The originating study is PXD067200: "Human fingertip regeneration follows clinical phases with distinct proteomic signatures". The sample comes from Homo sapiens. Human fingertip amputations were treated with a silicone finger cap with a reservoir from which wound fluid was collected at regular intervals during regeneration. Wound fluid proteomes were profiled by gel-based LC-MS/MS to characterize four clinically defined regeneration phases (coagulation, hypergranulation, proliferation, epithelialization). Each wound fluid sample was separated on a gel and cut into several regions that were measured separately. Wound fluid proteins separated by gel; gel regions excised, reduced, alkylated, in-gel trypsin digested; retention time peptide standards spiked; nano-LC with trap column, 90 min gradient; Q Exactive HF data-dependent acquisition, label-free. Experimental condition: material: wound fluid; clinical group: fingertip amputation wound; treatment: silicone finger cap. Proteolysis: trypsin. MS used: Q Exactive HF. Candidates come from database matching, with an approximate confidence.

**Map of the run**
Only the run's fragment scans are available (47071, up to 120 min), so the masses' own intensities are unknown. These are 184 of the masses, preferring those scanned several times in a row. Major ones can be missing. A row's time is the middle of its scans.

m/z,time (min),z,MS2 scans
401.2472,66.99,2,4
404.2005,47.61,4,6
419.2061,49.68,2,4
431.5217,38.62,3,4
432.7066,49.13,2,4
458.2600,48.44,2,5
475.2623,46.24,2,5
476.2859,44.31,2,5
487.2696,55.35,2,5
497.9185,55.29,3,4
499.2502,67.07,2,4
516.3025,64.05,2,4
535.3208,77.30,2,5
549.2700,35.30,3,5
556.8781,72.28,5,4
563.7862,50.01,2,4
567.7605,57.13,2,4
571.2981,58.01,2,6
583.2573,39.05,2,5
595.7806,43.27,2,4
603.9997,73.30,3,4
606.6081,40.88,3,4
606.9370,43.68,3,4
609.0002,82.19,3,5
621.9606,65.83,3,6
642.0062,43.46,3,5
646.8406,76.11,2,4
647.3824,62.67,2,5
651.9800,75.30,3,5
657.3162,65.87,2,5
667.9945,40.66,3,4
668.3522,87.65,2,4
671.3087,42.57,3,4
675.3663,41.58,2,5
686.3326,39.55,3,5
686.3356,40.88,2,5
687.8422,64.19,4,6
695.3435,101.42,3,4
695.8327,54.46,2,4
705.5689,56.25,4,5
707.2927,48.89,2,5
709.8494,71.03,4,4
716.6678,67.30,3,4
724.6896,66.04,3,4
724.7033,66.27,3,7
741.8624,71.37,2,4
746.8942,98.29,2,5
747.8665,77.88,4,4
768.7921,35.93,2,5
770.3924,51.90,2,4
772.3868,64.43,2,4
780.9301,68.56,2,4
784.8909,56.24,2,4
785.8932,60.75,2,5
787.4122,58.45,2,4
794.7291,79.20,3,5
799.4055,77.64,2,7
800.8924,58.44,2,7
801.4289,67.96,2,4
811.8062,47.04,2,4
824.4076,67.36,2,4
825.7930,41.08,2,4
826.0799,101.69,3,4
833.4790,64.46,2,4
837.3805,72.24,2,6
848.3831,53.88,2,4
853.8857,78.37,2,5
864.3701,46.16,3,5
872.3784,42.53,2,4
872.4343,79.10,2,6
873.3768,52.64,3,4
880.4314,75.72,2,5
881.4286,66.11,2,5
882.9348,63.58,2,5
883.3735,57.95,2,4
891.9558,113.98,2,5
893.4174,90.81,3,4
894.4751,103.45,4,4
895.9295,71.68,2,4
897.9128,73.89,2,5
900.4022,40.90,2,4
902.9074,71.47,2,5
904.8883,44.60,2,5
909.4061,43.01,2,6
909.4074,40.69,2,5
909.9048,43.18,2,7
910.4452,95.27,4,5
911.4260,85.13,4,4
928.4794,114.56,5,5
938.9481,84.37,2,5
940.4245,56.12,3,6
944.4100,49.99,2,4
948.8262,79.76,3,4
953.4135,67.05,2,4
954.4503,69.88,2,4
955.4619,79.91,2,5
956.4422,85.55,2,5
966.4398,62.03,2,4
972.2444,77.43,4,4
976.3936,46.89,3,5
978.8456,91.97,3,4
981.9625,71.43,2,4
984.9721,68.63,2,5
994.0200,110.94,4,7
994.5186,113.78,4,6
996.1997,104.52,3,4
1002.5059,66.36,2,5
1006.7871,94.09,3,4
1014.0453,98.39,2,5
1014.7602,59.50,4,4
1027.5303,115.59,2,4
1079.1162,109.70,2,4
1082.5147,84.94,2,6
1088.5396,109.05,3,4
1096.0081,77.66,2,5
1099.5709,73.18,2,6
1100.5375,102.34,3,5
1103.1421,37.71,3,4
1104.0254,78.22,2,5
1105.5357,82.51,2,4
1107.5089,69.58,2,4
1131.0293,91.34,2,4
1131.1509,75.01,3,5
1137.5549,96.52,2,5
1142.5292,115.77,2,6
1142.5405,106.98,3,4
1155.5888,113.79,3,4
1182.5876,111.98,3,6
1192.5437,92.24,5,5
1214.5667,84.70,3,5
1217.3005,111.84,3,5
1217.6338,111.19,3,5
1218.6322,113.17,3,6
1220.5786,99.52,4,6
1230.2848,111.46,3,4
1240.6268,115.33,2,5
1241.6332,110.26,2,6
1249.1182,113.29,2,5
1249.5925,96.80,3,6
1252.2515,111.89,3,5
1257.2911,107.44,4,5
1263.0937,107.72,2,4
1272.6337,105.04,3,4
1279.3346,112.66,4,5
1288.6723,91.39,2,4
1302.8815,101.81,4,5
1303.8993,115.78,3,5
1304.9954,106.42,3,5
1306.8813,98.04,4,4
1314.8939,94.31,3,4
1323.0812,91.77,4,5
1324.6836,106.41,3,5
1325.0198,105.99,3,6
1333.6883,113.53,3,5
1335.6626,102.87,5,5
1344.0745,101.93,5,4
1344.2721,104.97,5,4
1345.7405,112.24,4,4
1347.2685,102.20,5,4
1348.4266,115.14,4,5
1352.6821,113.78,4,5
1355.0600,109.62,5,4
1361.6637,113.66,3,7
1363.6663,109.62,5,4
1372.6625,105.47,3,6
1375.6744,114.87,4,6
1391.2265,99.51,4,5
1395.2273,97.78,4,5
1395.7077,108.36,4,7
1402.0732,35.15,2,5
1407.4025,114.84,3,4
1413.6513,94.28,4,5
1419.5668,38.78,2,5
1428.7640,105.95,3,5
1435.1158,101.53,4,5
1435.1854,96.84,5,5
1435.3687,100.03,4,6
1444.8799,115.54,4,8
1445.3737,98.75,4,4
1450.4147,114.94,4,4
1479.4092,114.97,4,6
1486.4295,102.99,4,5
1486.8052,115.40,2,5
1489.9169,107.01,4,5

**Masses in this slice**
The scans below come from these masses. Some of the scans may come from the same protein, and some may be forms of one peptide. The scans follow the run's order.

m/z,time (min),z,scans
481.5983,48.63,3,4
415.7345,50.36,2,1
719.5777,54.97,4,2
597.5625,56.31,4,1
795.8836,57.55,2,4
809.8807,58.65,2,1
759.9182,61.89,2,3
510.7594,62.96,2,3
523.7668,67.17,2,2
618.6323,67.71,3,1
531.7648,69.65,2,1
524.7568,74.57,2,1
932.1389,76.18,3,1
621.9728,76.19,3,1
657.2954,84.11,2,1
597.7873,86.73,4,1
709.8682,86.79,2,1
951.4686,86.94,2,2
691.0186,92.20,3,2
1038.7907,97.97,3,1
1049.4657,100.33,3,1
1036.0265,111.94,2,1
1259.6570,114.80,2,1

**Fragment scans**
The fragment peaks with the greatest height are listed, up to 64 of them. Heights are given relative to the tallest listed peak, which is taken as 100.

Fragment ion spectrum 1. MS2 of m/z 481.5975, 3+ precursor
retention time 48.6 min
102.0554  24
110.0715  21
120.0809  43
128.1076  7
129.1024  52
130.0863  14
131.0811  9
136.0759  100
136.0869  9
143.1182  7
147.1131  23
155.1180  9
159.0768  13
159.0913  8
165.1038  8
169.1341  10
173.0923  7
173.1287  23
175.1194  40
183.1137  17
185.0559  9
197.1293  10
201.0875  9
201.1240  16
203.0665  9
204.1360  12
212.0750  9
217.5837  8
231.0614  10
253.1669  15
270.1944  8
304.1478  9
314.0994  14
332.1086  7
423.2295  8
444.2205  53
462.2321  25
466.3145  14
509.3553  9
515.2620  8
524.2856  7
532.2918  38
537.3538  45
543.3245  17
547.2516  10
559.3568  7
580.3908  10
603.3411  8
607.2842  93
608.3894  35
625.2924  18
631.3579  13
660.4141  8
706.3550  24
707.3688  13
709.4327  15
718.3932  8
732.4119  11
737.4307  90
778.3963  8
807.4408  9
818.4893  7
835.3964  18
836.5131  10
Labelled peaks: -
First choice: no confident match

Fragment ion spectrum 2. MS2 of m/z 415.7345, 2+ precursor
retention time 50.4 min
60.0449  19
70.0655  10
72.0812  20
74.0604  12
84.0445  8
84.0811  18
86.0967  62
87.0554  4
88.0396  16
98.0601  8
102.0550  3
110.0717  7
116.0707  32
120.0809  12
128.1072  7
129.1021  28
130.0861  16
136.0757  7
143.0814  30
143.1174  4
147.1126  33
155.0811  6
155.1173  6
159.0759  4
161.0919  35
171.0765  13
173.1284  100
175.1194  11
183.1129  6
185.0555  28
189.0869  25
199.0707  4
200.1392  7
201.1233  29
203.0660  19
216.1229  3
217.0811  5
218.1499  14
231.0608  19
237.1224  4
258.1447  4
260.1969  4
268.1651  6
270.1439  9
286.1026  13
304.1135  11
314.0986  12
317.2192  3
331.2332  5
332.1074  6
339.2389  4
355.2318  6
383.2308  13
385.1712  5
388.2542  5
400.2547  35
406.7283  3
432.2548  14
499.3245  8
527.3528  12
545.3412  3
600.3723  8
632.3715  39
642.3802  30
Labelled peaks:
  60.0449 a1
  70.0655 Imm-P
  74.0604 Imm-T
  84.0811 Imm-K-NH3
  86.0967 Imm-L/I
  88.0396 Imm-D
  129.1021 y1-H2O
  130.0861 y1-NH3
  147.1126 y1
  161.0919 a2
  171.0765 b2-H2O
  189.0869 b2
  260.1969 y2
  268.1651 LPG internal
  286.1026 b3-H2O
  304.1135 b3
  317.2192 y3
  406.7283 parent-H2O^2+
  527.3528 y5
  642.3802 y6
First choice: STDLPGLK, 0.98

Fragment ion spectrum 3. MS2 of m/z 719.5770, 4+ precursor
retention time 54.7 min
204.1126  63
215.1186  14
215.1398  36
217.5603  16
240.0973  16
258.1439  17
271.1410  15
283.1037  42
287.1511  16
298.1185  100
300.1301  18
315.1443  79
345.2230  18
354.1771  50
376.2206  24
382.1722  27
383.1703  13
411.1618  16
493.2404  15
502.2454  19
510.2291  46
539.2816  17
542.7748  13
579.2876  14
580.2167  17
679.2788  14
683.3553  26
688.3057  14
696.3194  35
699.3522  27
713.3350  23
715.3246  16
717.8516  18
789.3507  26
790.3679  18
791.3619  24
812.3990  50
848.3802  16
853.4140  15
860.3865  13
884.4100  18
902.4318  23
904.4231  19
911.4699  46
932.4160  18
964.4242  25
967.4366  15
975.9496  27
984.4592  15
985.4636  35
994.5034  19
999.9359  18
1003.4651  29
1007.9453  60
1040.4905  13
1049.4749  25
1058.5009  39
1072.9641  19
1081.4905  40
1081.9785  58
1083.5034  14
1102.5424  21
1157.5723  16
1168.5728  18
Labelled peaks:
  258.1439 y2-NH3
  271.1410 GNV internal
  287.1511 a2
  298.1185 b2-NH3
  315.1443 b2
  376.2206 y3
  539.2816 y4
  696.3194 b6-H2O
  715.3246 parent-NH3^4+
  717.8516 y11^2+
  791.3619 y12^2+
  884.4100 y14^2+
  964.4242 y15^2+
  967.4366 y7-NH3
  975.9496 y16-CH4SO^2+
  984.4592 y7
  1007.9453 y16^2+
  1049.4749 y17-CH4SO^2+
  1072.9641 y17-NH3^2+
  1081.4905 y17^2+
  1168.5728 y9
First choice: WQEGNVFSC(+57.02)SVM(+15.99)HEALH(+57.02)NHYTQK, 0.30 / WQEGNVFSC(+57.02)SVM(+15.99)HEALHNH(+57.02)YTQK, 0.10 / something unlisted, 0.60

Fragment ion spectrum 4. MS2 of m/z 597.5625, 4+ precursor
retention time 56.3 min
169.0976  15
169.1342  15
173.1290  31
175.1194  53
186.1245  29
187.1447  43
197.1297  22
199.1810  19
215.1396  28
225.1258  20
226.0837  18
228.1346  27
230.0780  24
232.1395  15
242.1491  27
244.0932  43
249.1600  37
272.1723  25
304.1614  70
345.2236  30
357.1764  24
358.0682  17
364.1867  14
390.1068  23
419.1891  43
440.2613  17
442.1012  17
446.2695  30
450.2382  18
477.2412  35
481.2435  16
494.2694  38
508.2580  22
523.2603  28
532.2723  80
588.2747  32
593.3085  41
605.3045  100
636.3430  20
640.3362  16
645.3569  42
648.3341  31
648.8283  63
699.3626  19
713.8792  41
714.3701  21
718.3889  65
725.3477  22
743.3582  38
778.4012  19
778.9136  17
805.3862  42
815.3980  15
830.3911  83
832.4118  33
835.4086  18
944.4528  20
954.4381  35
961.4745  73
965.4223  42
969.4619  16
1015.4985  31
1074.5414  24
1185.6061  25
Labelled peaks:
  169.0976 b2-NH3
  175.1194 y1
  186.1245 b2
  226.0837 NE-H2O internal
  228.1346 LN internal
  242.1491 QL internal
  244.0932 NE internal
  345.2236 y3
  357.1764 LNE internal
  446.2695 y4
  477.2412 b5
  481.2435 b9^2+
  508.2580 y8^2+
  588.2747 b6-NH3
  593.3085 y10^2+
  605.3045 b6
  648.3341 y11-H2O^2+
  648.8283 y11-NH3^2+
  713.8792 y12^2+
  718.3889 b7
  725.3477 y6-H2O
  743.3582 y6
  778.4012 y13^2+
  815.3980 b8-NH3
  830.3911 y7
  944.4528 b9-NH3
  961.4745 b9
  1015.4985 y8
  1074.5414 b10
  1185.6061 y10
First choice: KGGSFQLNELQGLK(+57.02)SC(+57.02)HTGLR, 0.90

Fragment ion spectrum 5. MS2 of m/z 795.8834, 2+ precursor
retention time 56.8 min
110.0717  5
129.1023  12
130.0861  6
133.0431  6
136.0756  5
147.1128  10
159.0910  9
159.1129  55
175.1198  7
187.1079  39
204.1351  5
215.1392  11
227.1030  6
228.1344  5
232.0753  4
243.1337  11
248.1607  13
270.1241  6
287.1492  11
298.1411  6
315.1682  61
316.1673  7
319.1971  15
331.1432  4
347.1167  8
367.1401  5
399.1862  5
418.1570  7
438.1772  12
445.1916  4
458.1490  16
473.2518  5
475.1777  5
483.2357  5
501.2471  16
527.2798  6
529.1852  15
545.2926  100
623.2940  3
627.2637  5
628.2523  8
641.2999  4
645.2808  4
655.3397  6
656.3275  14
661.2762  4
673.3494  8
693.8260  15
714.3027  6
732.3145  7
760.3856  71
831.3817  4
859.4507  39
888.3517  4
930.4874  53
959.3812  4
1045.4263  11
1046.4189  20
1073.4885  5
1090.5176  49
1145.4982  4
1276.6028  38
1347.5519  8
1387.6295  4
Labelled peaks:
  129.1023 y1-H2O
  130.0861 y1-NH3
  133.0431 Imm-C(cam)
  147.1128 y1
  159.0910 Imm-W
  159.1129 a2
  187.1079 b2
  227.1030 PE internal
  228.1344 VQ internal
  232.0753 C(+57.02)A internal
  248.1607 y2
  298.1411 b3-NH3
  315.1682 b3
  319.1971 y3
  331.1432 C(+57.02)AV internal
  347.1167 WC(+57.02) internal
  399.1862 PEAT internal
  418.1570 WC(+57.02)A internal
  473.2518 a4
  475.1777 QWC(+57.02) internal
  483.2357 b4-H2O
  501.2471 b4
  527.2798 y5-H2O
  545.2926 y5
  655.3397 y6-H2O
  656.3275 y6-NH3
  661.2762 b5
  673.3494 y6
  693.8260 y12-H2O^2+
  714.3027 b6-H2O
  732.3145 b6
  760.3856 y7
  831.3817 b7
  859.4507 y8
  930.4874 y9
  1073.4885 y10-NH3
  1090.5176 y10
  1276.6028 y11
  1387.6295 y12-NH3
First choice: SVQWC(+57.02)AVSQPEATK, 0.99

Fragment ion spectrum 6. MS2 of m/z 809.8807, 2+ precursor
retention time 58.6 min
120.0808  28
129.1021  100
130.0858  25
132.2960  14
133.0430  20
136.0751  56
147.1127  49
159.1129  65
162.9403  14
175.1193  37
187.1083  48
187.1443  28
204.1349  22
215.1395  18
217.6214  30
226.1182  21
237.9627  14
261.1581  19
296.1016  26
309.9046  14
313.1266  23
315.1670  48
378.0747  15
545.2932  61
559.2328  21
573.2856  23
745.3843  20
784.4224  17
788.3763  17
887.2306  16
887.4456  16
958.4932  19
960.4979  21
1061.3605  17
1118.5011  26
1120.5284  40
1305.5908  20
Relative to scan 5, the neutral mass is about 27.99 Da heavier. Recurring here: scan 5's b2, b3, y1 and y5. Moved by the same mass: that scan's y7 to 788.3763, y8 to 887.4456, y9 to 958.4932, y10 to 1118.5011.
Labelled peaks:
  129.1021 y1-H2O
  130.0858 y1-NH3
  133.0430 Imm-C(cam)
  147.1127 y1
  159.1129 a2
  187.1083 b2
  315.1670 b3
  545.2932 y5
  788.3763 y7
  887.4456 y8
  958.4932 y9
  1118.5011 y10
First choice: SVQWC(+57.02)AVS(+27.99)QPEATK, 0.80 / SVQWC(+57.02)AVSQPEAT(+27.99)K, 0.05 / something unlisted, 0.15

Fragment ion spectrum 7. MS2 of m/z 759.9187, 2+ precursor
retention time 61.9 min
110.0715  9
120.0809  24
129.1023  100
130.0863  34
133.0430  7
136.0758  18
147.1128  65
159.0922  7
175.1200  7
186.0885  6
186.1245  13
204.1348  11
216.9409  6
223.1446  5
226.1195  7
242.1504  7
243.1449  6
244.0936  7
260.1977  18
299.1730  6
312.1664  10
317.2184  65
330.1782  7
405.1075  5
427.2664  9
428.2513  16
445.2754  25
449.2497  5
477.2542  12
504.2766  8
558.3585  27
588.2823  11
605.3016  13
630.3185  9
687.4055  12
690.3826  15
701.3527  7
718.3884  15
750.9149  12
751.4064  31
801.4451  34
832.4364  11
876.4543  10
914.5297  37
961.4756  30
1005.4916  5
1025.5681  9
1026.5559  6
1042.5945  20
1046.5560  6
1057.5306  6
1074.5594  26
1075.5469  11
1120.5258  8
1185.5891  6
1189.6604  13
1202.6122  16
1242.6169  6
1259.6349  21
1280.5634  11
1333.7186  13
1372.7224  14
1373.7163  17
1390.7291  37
Compared with scan 4, this peptide measures about 868.40 Da lighter. Shared peaks include scan 4's b2, b6, b7, b9 and b10.
Labelled peaks:
  120.0809 Imm-F
  129.1023 y1-H2O
  130.0863 y1-NH3
  147.1128 y1
  186.0885 QG internal
  186.1245 b2
  226.1195 b3-NH3
  242.1504 QL internal
  243.1449 b3
  244.0936 NE internal
  260.1977 y2
  299.1730 LQG internal
  312.1664 b4-H2O
  317.2184 y3
  330.1782 b4
  427.2664 y4-H2O
  428.2513 y4-NH3
  445.2754 y4
  449.2497 y8-NH3^2+
  477.2542 b5
  558.3585 y5
  588.2823 b6-NH3
  605.3016 b6
  630.3185 b12^2+
  687.4055 y6
  701.3527 b7-NH3
  718.3884 b7
  750.9149 parent-H2O^2+
  751.4064 parent-NH3^2+
  801.4451 y7
  832.4364 b8
  914.5297 y8
  961.4756 b9
  1025.5681 y9-NH3
  1042.5945 y9
  1046.5560 a10
  1057.5306 b10-NH3
  1074.5594 b10
  1185.5891 b11-NH3
  1189.6604 y10
  1202.6122 b11
  1242.6169 b12-NH3
  1259.6349 b12
  1333.7186 y12
  1372.7224 b13
  1373.7163 y13-NH3
  1390.7291 y13
First choice: KGGSFQLNELQGLK, 0.99

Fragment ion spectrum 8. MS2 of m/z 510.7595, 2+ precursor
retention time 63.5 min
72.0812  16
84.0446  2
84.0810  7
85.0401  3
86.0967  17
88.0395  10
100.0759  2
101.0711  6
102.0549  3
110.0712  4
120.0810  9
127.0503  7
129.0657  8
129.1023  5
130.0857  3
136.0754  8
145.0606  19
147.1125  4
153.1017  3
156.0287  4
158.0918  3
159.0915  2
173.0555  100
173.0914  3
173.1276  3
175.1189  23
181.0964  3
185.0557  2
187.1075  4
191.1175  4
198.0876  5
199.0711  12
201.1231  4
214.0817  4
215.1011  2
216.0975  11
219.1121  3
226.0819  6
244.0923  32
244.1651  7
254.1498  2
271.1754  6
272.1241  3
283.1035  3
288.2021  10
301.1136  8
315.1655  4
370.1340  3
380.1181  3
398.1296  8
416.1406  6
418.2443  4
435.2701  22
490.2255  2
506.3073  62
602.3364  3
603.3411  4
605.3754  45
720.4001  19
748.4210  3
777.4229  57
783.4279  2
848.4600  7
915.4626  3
Labelled peaks:
  72.0812 Imm-V
  86.0967 Imm-L/I
  88.0395 a1
  101.0711 GA-CO internal
  120.0810 Imm-F
  129.0657 GA internal
  145.0606 a2
  158.0918 y1-NH3
  173.0555 b2
  175.1189 y1
  187.1075 DV-CO internal
  191.1175 AF-CO internal
  215.1011 DV internal
  216.0975 a3
  219.1121 AF internal
  226.0819 b3-H2O
  244.0923 b3
  271.1754 y2-NH3
  272.1241 GDV internal
  283.1035 b4-H2O
  288.2021 y2
  301.1136 b4
  398.1296 b5-H2O
  416.1406 b5
  418.2443 y3-NH3
  435.2701 y3
  506.3073 y4
  605.3754 y5
  720.4001 y6
  777.4229 y7
  848.4600 y8
First choice: DGAGDVAFIR, 0.99

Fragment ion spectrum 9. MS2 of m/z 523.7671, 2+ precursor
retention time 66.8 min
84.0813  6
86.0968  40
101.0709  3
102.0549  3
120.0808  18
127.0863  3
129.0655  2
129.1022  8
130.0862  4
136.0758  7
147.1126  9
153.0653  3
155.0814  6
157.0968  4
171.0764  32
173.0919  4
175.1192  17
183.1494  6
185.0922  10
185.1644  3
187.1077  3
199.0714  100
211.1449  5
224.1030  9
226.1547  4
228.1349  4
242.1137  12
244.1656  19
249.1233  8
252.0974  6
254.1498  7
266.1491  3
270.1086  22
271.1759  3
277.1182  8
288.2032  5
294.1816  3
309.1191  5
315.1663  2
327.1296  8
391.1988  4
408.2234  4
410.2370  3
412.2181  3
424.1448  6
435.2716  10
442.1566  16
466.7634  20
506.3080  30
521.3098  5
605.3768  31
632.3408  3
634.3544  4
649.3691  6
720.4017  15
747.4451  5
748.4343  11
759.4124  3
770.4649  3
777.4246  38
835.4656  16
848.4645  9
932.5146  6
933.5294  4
Against scan 8, this peptide measures about 26.02 Da heavier. The peaks in common include scan 8's y1, y2, y3, y4, y5, y6, y7 and y8. Moved by the same mass: scan 8's b2 to 199.0714, b3 to 270.1086, b4 to 327.1296, b5 to 442.1566.
Labelled peaks:
  86.0968 Imm-L/I
  101.0709 GA-CO internal
  120.0808 Imm-F
  129.0655 GA internal
  171.0764 a2
  175.1192 y1
  199.0714 b2
  242.1137 a3
  252.0974 b3-H2O
  270.1086 b3
  271.1759 y2-NH3
  288.2032 y2
  309.1191 b4-H2O
  327.1296 b4
  424.1448 b5-H2O
  435.2716 y3
  442.1566 b5
  506.3080 y4
  605.3768 y5
  720.4017 y6
  759.4124 y7-H2O
  777.4246 y7
  848.4645 y8
First choice: (+26.02)-DGAGDVAFIR, 0.80 / something unlisted, 0.20

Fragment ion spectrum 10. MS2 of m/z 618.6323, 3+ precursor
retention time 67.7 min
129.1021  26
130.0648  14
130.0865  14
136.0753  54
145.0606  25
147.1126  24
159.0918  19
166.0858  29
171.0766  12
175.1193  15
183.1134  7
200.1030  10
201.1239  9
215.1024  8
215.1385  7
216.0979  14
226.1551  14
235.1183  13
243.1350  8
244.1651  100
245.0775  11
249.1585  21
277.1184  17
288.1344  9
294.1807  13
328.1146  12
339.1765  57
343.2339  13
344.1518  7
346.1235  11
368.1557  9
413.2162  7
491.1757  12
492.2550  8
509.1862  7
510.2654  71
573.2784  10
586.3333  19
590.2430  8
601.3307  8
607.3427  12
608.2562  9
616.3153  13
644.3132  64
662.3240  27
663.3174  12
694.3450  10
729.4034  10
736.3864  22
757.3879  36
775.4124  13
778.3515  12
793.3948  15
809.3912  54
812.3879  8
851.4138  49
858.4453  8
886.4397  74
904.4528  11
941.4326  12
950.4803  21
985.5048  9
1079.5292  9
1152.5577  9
Labelled peaks:
  129.1021 y1-H2O
  130.0865 y1-NH3
  145.0606 b2
  147.1126 y1
  159.0918 Imm-W
  216.0979 b3
  344.1518 b4
  413.2162 y3
  492.2550 y4-H2O
  510.2654 y4
  809.3912 y6
  1152.5577 y9
First choice: SGAQATWTELPW(+15.99)PHEK, 0.60 / SGAQATWTELP(+15.99)WPHEK, 0.15 / something unlisted, 0.25

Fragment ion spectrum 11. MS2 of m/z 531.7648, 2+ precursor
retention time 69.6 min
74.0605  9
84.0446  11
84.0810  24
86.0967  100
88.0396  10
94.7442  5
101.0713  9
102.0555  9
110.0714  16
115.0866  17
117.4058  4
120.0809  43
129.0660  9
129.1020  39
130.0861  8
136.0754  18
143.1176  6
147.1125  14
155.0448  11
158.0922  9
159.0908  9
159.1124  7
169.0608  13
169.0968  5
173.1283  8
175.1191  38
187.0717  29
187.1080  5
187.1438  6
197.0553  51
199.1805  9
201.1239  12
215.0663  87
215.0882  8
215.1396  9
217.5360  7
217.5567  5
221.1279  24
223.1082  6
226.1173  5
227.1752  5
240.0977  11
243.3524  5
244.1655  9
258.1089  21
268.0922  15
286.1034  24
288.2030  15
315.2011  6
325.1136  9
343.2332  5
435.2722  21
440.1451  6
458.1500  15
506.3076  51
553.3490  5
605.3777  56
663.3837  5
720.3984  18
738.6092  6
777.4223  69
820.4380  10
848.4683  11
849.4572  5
Against scan 8, this peptide measures about 42.01 Da heavier. Recurring here: scan 8's y1, y2, y3, y4, y5, y6, y7 and y8. Moved by the same mass: that scan's b2 to 215.0663, b3 to 286.1034, b5 to 458.1500.
Labelled peaks:
  86.0967 Imm-L/I
  88.0396 Imm-D
  101.0713 GA-CO internal
  120.0809 Imm-F
  129.0660 GA internal
  158.0922 y1-NH3
  175.1191 y1
  187.0717 a2
  197.0553 b2-H2O
  215.0663 b2
  258.1089 a3
  268.0922 b3-H2O
  286.1034 b3
  288.2030 y2
  325.1136 b4-H2O
  435.2722 y3
  440.1451 b5-H2O
  458.1500 b5
  506.3076 y4
  605.3777 y5
  720.3984 y6
  777.4223 y7
  848.4683 y8
First choice: (+42.01)-DGAGDVAFIR, 0.65 / something unlisted, 0.35

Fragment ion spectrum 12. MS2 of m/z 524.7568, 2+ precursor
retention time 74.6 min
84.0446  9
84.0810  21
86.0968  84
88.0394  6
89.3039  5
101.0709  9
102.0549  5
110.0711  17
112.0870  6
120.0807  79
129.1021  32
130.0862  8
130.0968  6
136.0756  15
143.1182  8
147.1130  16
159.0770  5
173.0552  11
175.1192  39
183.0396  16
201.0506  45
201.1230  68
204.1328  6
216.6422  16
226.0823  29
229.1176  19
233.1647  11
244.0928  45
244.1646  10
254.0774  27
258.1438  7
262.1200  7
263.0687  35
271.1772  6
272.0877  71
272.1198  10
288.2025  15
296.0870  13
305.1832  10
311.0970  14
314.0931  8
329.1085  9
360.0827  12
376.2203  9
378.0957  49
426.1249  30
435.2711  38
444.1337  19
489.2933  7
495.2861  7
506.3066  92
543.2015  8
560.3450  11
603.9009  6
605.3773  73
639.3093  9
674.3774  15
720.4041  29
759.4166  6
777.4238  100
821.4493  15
Compared with scan 8, the neutral mass is about 27.99 Da heavier. Recurring here: that scan's y1, y2, y3, y4, y5, y6 and y7. Moved by the same mass: that scan's b2 to 201.0506, b3 to 272.0877, b4 to 329.1085, b5 to 444.1337.
Labelled peaks:
  86.0968 Imm-L/I
  88.0394 Imm-D
  112.0870 Imm-R-NH3
  120.0807 Imm-F
  173.0552 a2
  175.1192 y1
  183.0396 b2-H2O
  201.0506 b2
  244.0928 a3
  254.0774 b3-H2O
  271.1772 y2-NH3
  272.0877 b3
  288.2025 y2
  311.0970 b4-H2O
  329.1085 b4
  426.1249 b5-H2O
  435.2711 y3
  444.1337 b5
  506.3066 y4
  543.2015 b6
  605.3773 y5
  720.4041 y6
  759.4166 y7-H2O
  777.4238 y7
First choice: (+27.99)-DGAGDVAFIR, 0.80 / something unlisted, 0.20

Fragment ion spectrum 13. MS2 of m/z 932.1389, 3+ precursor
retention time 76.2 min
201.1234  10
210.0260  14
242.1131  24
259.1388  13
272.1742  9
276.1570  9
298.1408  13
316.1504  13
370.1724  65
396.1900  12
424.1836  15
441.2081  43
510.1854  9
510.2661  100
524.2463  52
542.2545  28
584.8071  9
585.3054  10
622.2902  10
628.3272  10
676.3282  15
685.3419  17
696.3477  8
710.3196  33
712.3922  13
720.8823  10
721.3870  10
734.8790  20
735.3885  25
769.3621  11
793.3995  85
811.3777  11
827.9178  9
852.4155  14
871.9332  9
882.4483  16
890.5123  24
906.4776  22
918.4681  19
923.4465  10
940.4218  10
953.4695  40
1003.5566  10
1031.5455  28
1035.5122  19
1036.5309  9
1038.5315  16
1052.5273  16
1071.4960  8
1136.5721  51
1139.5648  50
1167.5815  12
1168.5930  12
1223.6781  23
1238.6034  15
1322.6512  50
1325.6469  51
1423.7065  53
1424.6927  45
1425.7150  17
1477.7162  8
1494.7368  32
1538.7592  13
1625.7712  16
Labelled peaks:
  272.1742 a2
  276.1570 y2
  396.1900 y3-NH3
  510.2661 y4
  696.3477 y5
  793.3995 y6
  906.4776 y7
  1035.5122 y8
  1136.5721 y9
  1238.6034 y21-H2O^2+
  1322.6512 y10
  1423.7065 y11
  1477.7162 y12-NH3
  1494.7368 y12
First choice: LWWLDLKSGAQ(+0.98)ATWTELPWPHEK with an M+1 precursor, 0.70 / LWWLDLKSGAQATWTELPWPHEK with an M+2 precursor, 0.20

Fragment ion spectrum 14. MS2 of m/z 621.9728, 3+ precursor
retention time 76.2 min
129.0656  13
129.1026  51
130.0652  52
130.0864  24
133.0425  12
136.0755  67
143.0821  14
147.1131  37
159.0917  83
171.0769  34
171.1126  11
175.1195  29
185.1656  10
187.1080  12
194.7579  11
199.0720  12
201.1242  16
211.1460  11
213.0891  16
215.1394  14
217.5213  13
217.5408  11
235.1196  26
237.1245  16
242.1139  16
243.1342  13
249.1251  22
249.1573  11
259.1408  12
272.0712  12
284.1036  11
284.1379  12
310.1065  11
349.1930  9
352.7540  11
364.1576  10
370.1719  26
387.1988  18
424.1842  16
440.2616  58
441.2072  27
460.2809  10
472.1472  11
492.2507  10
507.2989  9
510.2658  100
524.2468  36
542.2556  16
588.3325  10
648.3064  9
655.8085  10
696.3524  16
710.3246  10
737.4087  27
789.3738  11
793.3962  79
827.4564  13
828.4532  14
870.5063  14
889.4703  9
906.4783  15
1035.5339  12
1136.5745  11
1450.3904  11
Labelled peaks:
  129.0656 GA internal
  129.1026 y1-H2O
  130.0864 y1-NH3
  143.0821 a2
  147.1131 y1
  159.0917 Imm-W
  171.0769 b2
  211.1460 LP internal
  215.1394 EL-CO internal
  235.1196 PH internal
  242.1139 b3
  243.1342 EL internal
  284.1379 PW internal
  370.1719 b4
  424.1842 b5-NH3
  441.2072 b5
  492.2507 y4-H2O
  510.2658 y4
  524.2468 b6-H2O
  542.2556 b6
  696.3524 y5
  710.3246 b7-H2O
  793.3962 y6
  889.4703 y7-NH3
  906.4783 y7
  1035.5339 y8
  1136.5745 y9
First choice: (+26.02)-SGAQATWTELPWPHEK, 0.90

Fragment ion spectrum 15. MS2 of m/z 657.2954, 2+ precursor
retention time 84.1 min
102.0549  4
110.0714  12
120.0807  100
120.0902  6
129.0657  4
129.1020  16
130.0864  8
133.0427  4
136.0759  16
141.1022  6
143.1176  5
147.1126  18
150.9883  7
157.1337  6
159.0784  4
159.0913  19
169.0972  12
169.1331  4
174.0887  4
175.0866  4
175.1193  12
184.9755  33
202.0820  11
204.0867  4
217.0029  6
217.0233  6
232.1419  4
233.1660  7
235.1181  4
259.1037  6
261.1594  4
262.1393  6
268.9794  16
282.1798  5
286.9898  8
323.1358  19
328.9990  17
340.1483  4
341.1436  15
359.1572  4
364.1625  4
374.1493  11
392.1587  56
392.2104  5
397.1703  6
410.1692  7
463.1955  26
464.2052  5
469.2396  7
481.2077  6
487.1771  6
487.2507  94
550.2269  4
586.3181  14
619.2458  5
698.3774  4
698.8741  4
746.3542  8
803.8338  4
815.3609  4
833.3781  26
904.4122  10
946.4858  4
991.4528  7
Labelled peaks:
  120.0807 Imm-F
  129.0657 GA internal
  129.1020 y1-H2O
  130.0864 y1-NH3
  133.0427 Imm-C(cam)
  147.1126 y1
  262.1393 y2
  323.1358 b2
  341.1436 PGAD internal
  392.1587 b3-H2O
  410.1692 b3
  463.1955 b4-H2O
  469.2396 y5-H2O
  481.2077 b4
  487.2507 y5
  550.2269 b5-H2O
  586.3181 y6
  746.3542 y7
  815.3609 y8-H2O
  833.3781 y8
  904.4122 y9
  991.4528 y10
First choice: (+27.99)-FFSASC(+57.02)VPGADK, 0.90

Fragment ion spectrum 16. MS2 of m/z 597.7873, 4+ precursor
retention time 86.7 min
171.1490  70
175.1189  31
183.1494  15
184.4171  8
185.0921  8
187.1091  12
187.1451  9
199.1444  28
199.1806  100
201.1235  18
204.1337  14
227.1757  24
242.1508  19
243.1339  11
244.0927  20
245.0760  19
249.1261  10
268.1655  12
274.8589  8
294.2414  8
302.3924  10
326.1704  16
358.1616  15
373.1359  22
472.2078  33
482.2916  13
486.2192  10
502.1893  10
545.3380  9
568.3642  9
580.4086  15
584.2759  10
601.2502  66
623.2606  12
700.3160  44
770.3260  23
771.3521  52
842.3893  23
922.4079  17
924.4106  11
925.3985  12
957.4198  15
Labelled peaks:
  175.1189 y1
  185.0921 PS internal
  199.1806 a2
  227.1757 b2
  242.1508 LQ internal
  268.1655 PGI internal
  326.1704 PLD internal
  472.2078 y3
  584.2759 y10^2+
  601.2502 y4
  623.2606 b5
  700.3160 y5
  770.3260 b6
  771.3521 y6
  842.3893 y7
  924.4106 b8
  957.4198 y8
First choice: LLQDEFPGIPSPLDAAVEC(+57.02)HR plus an aluminium ion in place of three protons (+23.958 Da), site not determined, 0.90

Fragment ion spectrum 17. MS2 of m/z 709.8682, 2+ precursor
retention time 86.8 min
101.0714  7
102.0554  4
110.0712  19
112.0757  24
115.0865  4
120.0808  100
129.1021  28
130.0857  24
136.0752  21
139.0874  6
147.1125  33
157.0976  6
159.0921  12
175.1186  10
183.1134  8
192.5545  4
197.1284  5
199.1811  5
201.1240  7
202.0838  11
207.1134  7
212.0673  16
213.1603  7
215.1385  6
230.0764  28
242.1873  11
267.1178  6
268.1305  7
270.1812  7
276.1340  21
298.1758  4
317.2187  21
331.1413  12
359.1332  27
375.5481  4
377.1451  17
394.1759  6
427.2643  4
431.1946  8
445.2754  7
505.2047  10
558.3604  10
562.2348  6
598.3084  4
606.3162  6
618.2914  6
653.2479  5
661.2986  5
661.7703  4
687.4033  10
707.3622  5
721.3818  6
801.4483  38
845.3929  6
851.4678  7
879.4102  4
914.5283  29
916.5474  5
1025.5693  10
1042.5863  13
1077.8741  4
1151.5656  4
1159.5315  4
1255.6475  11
Relative to scan 7, the neutral mass is about 100.10 Da lighter. Recurring here: that scan's y1, y3, y4, y5, y6, y7, y8 and y9. Moved by the same mass: scan 7's b4 to 230.0764 (b3 here), b5 to 377.1451 (b4 here), b6 to 505.2047 (b5 here), b7 to 618.2914 (b6 here), b12 to 1159.5315 (b11 here).
Labelled peaks:
  101.0714 Imm-Q
  102.0554 Imm-E
  120.0808 Imm-F
  129.1021 y1-H2O
  130.0857 y1-NH3
  147.1125 y1
  202.0838 a3
  212.0673 b3-H2O
  230.0764 b3
  242.1873 y2-H2O
  276.1340 FQ internal
  317.2187 y3
  359.1332 b4-H2O
  377.1451 b4
  427.2643 y4-H2O
  445.2754 y4
  505.2047 b5
  558.3604 y5
  618.2914 b6
  687.4033 y6
  801.4483 y7
  914.5283 y8
  1025.5693 y9-NH3
  1042.5863 y9
  1159.5315 b11
First choice: (+27.99)-GGSFQLNELQGLK, 0.75 / GGS(+27.99)FQLNELQGLK, 0.10

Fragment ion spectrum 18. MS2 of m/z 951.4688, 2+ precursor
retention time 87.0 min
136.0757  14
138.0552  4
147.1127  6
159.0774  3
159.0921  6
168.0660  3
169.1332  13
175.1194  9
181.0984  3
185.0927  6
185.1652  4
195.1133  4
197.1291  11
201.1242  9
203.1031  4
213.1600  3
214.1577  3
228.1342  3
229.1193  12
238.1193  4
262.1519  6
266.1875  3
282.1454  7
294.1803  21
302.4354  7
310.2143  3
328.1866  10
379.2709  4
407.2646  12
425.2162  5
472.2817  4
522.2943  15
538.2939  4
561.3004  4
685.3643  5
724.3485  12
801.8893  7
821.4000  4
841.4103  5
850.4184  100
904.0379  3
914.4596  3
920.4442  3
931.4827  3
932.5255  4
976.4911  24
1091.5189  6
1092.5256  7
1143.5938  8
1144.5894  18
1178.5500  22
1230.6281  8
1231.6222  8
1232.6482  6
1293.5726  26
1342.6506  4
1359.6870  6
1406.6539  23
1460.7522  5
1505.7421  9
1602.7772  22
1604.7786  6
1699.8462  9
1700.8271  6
Labelled peaks:
  136.0757 Imm-Y
  169.1332 PV-CO internal
  175.1194 y1
  185.0927 b2-H2O
  185.1652 VL-CO internal
  195.1133 PP internal
  197.1291 PV internal
  201.1242 LD-CO internal
  203.1031 b2
  213.1600 VL internal
  229.1193 LD internal
  262.1519 y2
  282.1454 b3-H2O
  294.1803 PPV internal
  310.2143 PVL internal
  328.1866 VLD internal
  407.2646 PPVL internal
  425.2162 y3
  522.2943 PPVLD internal
  538.2939 y4
  685.3643 y5
  801.8893 y14^2+
  841.4103 y15-H2O^2+
  850.4184 y15^2+
  976.4911 y8
  1091.5189 y9
  1092.5256 y9 13C
  1178.5500 y10
  1293.5726 y11
  1406.6539 y12
  1505.7421 y13
  1602.7772 y14
  1699.8462 y15
First choice: TTPPVLDSDGSFFLYSR, 0.99

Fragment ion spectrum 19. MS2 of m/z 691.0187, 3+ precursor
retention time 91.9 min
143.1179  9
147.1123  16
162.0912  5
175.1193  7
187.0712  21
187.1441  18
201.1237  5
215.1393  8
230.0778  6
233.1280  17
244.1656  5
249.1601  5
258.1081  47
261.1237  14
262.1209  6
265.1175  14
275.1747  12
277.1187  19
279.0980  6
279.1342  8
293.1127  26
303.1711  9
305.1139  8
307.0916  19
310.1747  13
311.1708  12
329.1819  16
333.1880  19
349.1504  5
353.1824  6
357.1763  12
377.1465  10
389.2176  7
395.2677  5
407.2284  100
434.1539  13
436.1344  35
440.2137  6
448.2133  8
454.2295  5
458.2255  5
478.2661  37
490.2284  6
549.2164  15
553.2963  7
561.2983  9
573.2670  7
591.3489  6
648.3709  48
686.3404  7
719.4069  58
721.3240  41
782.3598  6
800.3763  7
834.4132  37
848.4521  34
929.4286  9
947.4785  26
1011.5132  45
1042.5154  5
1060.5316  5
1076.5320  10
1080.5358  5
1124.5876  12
Labelled peaks:
  147.1123 y1
  187.0712 b2
  187.1441 TL-CO internal
  201.1237 VT internal
  215.1393 TL internal
  230.0778 DGG internal
  233.1280 PY-CO internal
  258.1081 b3
  261.1237 PY internal
  265.1175 YE-CO internal
  293.1127 YE internal
  310.1747 y2
  329.1819 a4
  357.1763 b4
  377.1465 DGGF internal
  389.2176 y3-H2O
  407.2284 y3
  440.2137 b5-H2O
  458.2255 b5
  478.2661 y4
  553.2963 b6-H2O
  591.3489 y5
  648.3709 y6
  686.3404 b7
  719.4069 y7
  782.3598 b9-H2O
  800.3763 b9
  848.4521 y8
  929.4286 b10-H2O
  1011.5132 y9
  1042.5154 b11-H2O
  1060.5316 b11
  1124.5876 y10
First choice: ADAVTLDGGFIYEAGLAPYK, 0.99

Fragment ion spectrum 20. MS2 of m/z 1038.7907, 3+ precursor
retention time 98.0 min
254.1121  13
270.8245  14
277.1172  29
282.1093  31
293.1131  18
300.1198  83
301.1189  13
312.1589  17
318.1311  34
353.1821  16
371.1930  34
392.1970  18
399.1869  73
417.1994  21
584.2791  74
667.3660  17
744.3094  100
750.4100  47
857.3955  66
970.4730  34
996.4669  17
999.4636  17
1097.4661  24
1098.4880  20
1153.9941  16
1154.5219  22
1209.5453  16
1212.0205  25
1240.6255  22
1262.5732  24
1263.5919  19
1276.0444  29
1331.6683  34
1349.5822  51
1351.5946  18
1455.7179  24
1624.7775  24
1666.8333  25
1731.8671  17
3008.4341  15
Labelled peaks:
  277.1172 FE internal
  293.1131 EY internal
  300.1198 b3-H2O
  318.1311 b3
  399.1869 b4-H2O
  417.1994 b4
  584.2791 y5
  744.3094 y6
  857.3955 y7
  970.4730 y8
  1097.4661 y18^2+
  1153.9941 y19^2+
  1262.5732 y10
  1276.0444 y21^2+
  1349.5822 y22^2+
First choice: ESTVFEDLSDEAERDEYELLC(+57.02)PD(-18.01)NTR, 0.25 / ESTVFEDLSDEAERDEYELLC(+57.02)PDNT(-18.01)R, 0.10 / something unlisted, 0.65

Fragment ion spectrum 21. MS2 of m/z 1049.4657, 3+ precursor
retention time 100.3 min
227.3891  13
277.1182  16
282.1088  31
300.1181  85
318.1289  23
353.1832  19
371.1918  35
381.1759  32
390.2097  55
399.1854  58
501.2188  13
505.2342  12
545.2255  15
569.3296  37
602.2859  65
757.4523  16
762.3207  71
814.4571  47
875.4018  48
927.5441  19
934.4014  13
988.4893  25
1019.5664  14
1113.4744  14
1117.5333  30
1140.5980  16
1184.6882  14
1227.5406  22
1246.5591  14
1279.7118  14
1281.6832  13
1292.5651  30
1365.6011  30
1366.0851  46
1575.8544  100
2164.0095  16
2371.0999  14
Labelled peaks: -
First choice: unidentified

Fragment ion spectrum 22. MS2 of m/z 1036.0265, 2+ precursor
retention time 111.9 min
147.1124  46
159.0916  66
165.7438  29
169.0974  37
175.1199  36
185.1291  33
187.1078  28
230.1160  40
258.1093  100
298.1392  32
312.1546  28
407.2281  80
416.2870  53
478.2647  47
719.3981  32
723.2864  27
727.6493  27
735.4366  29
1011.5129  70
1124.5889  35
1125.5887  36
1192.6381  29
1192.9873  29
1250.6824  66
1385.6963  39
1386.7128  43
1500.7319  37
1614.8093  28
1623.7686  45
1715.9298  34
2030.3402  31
Same neutral mass as scan 19, at another charge, but 20 min later. The peaks in common include scan 19's b3, y1, y3, y4, y9 and y10.
Labelled peaks:
  147.1124 y1
  169.0974 AP internal
  185.1291 LA internal
  230.1160 a3
  258.1093 b3
  407.2281 y3
  478.2647 y4
  1011.5129 y9
  1124.5889 y10
  1125.5887 y10 13C
  1385.6963 y13
  1500.7319 y14
First choice: ADAVTLDGGFIYEAGLAPYK, 0.90

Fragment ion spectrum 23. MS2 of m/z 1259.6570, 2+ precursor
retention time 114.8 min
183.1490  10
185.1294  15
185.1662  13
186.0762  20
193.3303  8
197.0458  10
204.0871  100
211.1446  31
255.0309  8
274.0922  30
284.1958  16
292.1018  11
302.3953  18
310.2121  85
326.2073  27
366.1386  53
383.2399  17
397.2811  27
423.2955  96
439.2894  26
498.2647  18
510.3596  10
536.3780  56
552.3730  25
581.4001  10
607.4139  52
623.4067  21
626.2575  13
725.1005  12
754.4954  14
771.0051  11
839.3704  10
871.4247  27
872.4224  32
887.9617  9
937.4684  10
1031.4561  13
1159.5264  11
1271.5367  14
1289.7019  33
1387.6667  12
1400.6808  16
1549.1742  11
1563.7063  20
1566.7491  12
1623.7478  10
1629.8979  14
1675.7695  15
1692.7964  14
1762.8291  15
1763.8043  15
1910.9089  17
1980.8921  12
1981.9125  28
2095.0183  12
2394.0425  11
Labelled peaks:
  183.1490 a2
  211.1446 b2
  310.2121 b3
  423.2955 b4
  2095.0183 y17
First choice: IPVLEC(+57.02)AASWLQRTPVVYC(+57.02)VR with an M+1 precursor, 0.50 / something unlisted, 0.50

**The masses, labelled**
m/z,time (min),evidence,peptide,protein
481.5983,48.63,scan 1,not assigned,-
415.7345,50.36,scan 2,STDLPGLK,TNC
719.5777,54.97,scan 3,WQEGNVFSC(+57.02)SVM(+15.99)HEALH(+57.02)NHYTQK (only a guess),"IGHG4, if the peptide is right"
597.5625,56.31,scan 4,KGGSFQLNELQGLK(+57.02)SC(+57.02)HTGLR,LTF
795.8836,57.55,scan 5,SVQWC(+57.02)AVSQPEATK,LTF
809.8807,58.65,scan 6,SVQWC(+57.02)AVS(+27.99)QPEATK (site uncertain),LTF
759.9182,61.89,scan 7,KGGSFQLNELQGLK,LTF
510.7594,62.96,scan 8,DGAGDVAFIR,LTF
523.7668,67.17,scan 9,(+26.02)-DGAGDVAFIR (uncertain),"LTF, if the peptide is right"
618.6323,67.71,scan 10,SGAQATWTELPW(+15.99)PHEK (uncertain),"HPX, if the peptide is right"
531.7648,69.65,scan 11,(+42.01)-DGAGDVAFIR (uncertain),"LTF, if the peptide is right"
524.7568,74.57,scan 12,(+27.99)-DGAGDVAFIR (uncertain),"LTF, if the peptide is right"
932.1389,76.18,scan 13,LWWLDLKSGAQ(+0.98)ATWTELPWPHEK with an M+1 precursor (uncertain),HPX
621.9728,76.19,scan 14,(+26.02)-SGAQATWTELPWPHEK,HPX
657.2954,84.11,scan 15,(+27.99)-FFSASC(+57.02)VPGADK,LTF
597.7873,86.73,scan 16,"LLQDEFPGIPSPLDAAVEC(+57.02)HR, carrying an aluminium ion in place of three protons (+23.958 Da) at an undetermined site",HPX
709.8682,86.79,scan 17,(+27.99)-GGSFQLNELQGLK (site uncertain),LTF
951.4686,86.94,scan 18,TTPPVLDSDGSFFLYSR,IGHG4
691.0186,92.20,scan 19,ADAVTLDGGFIYEAGLAPYK,LTF
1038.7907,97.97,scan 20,ESTVFEDLSDEAERDEYELLC(+57.02)PD(-18.01)NTR (only a guess),"LTF, if the peptide is right"
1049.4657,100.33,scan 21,not assigned,-
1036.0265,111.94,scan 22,ADAVTLDGGFIYEAGLAPYK,LTF
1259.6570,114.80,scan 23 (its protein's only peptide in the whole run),IPVLEC(+57.02)AASWLQRTPVVYC(+57.02)VR with an M+1 precursor (uncertain),"INTS15, if the peptide is right (rests on one peptide)"

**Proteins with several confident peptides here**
- Scans 4, 5, 6, 7, 8, 15, 17, 19 and 22: 7 peptides of Lactotransferrin (LTF, P02788). These scans cover residues 24-37, 73-92, 119-139, 171-182 and 220-229 of its 710 residues. Scans 9, 11, 12 and 20 may belong here too.
- Scans 13, 14 and 16: 3 peptides of Hemopexin (HPX, P02790). These scans cover residues 131-151 and 380-402 of its 462 residues. Scan 10 may belong here too.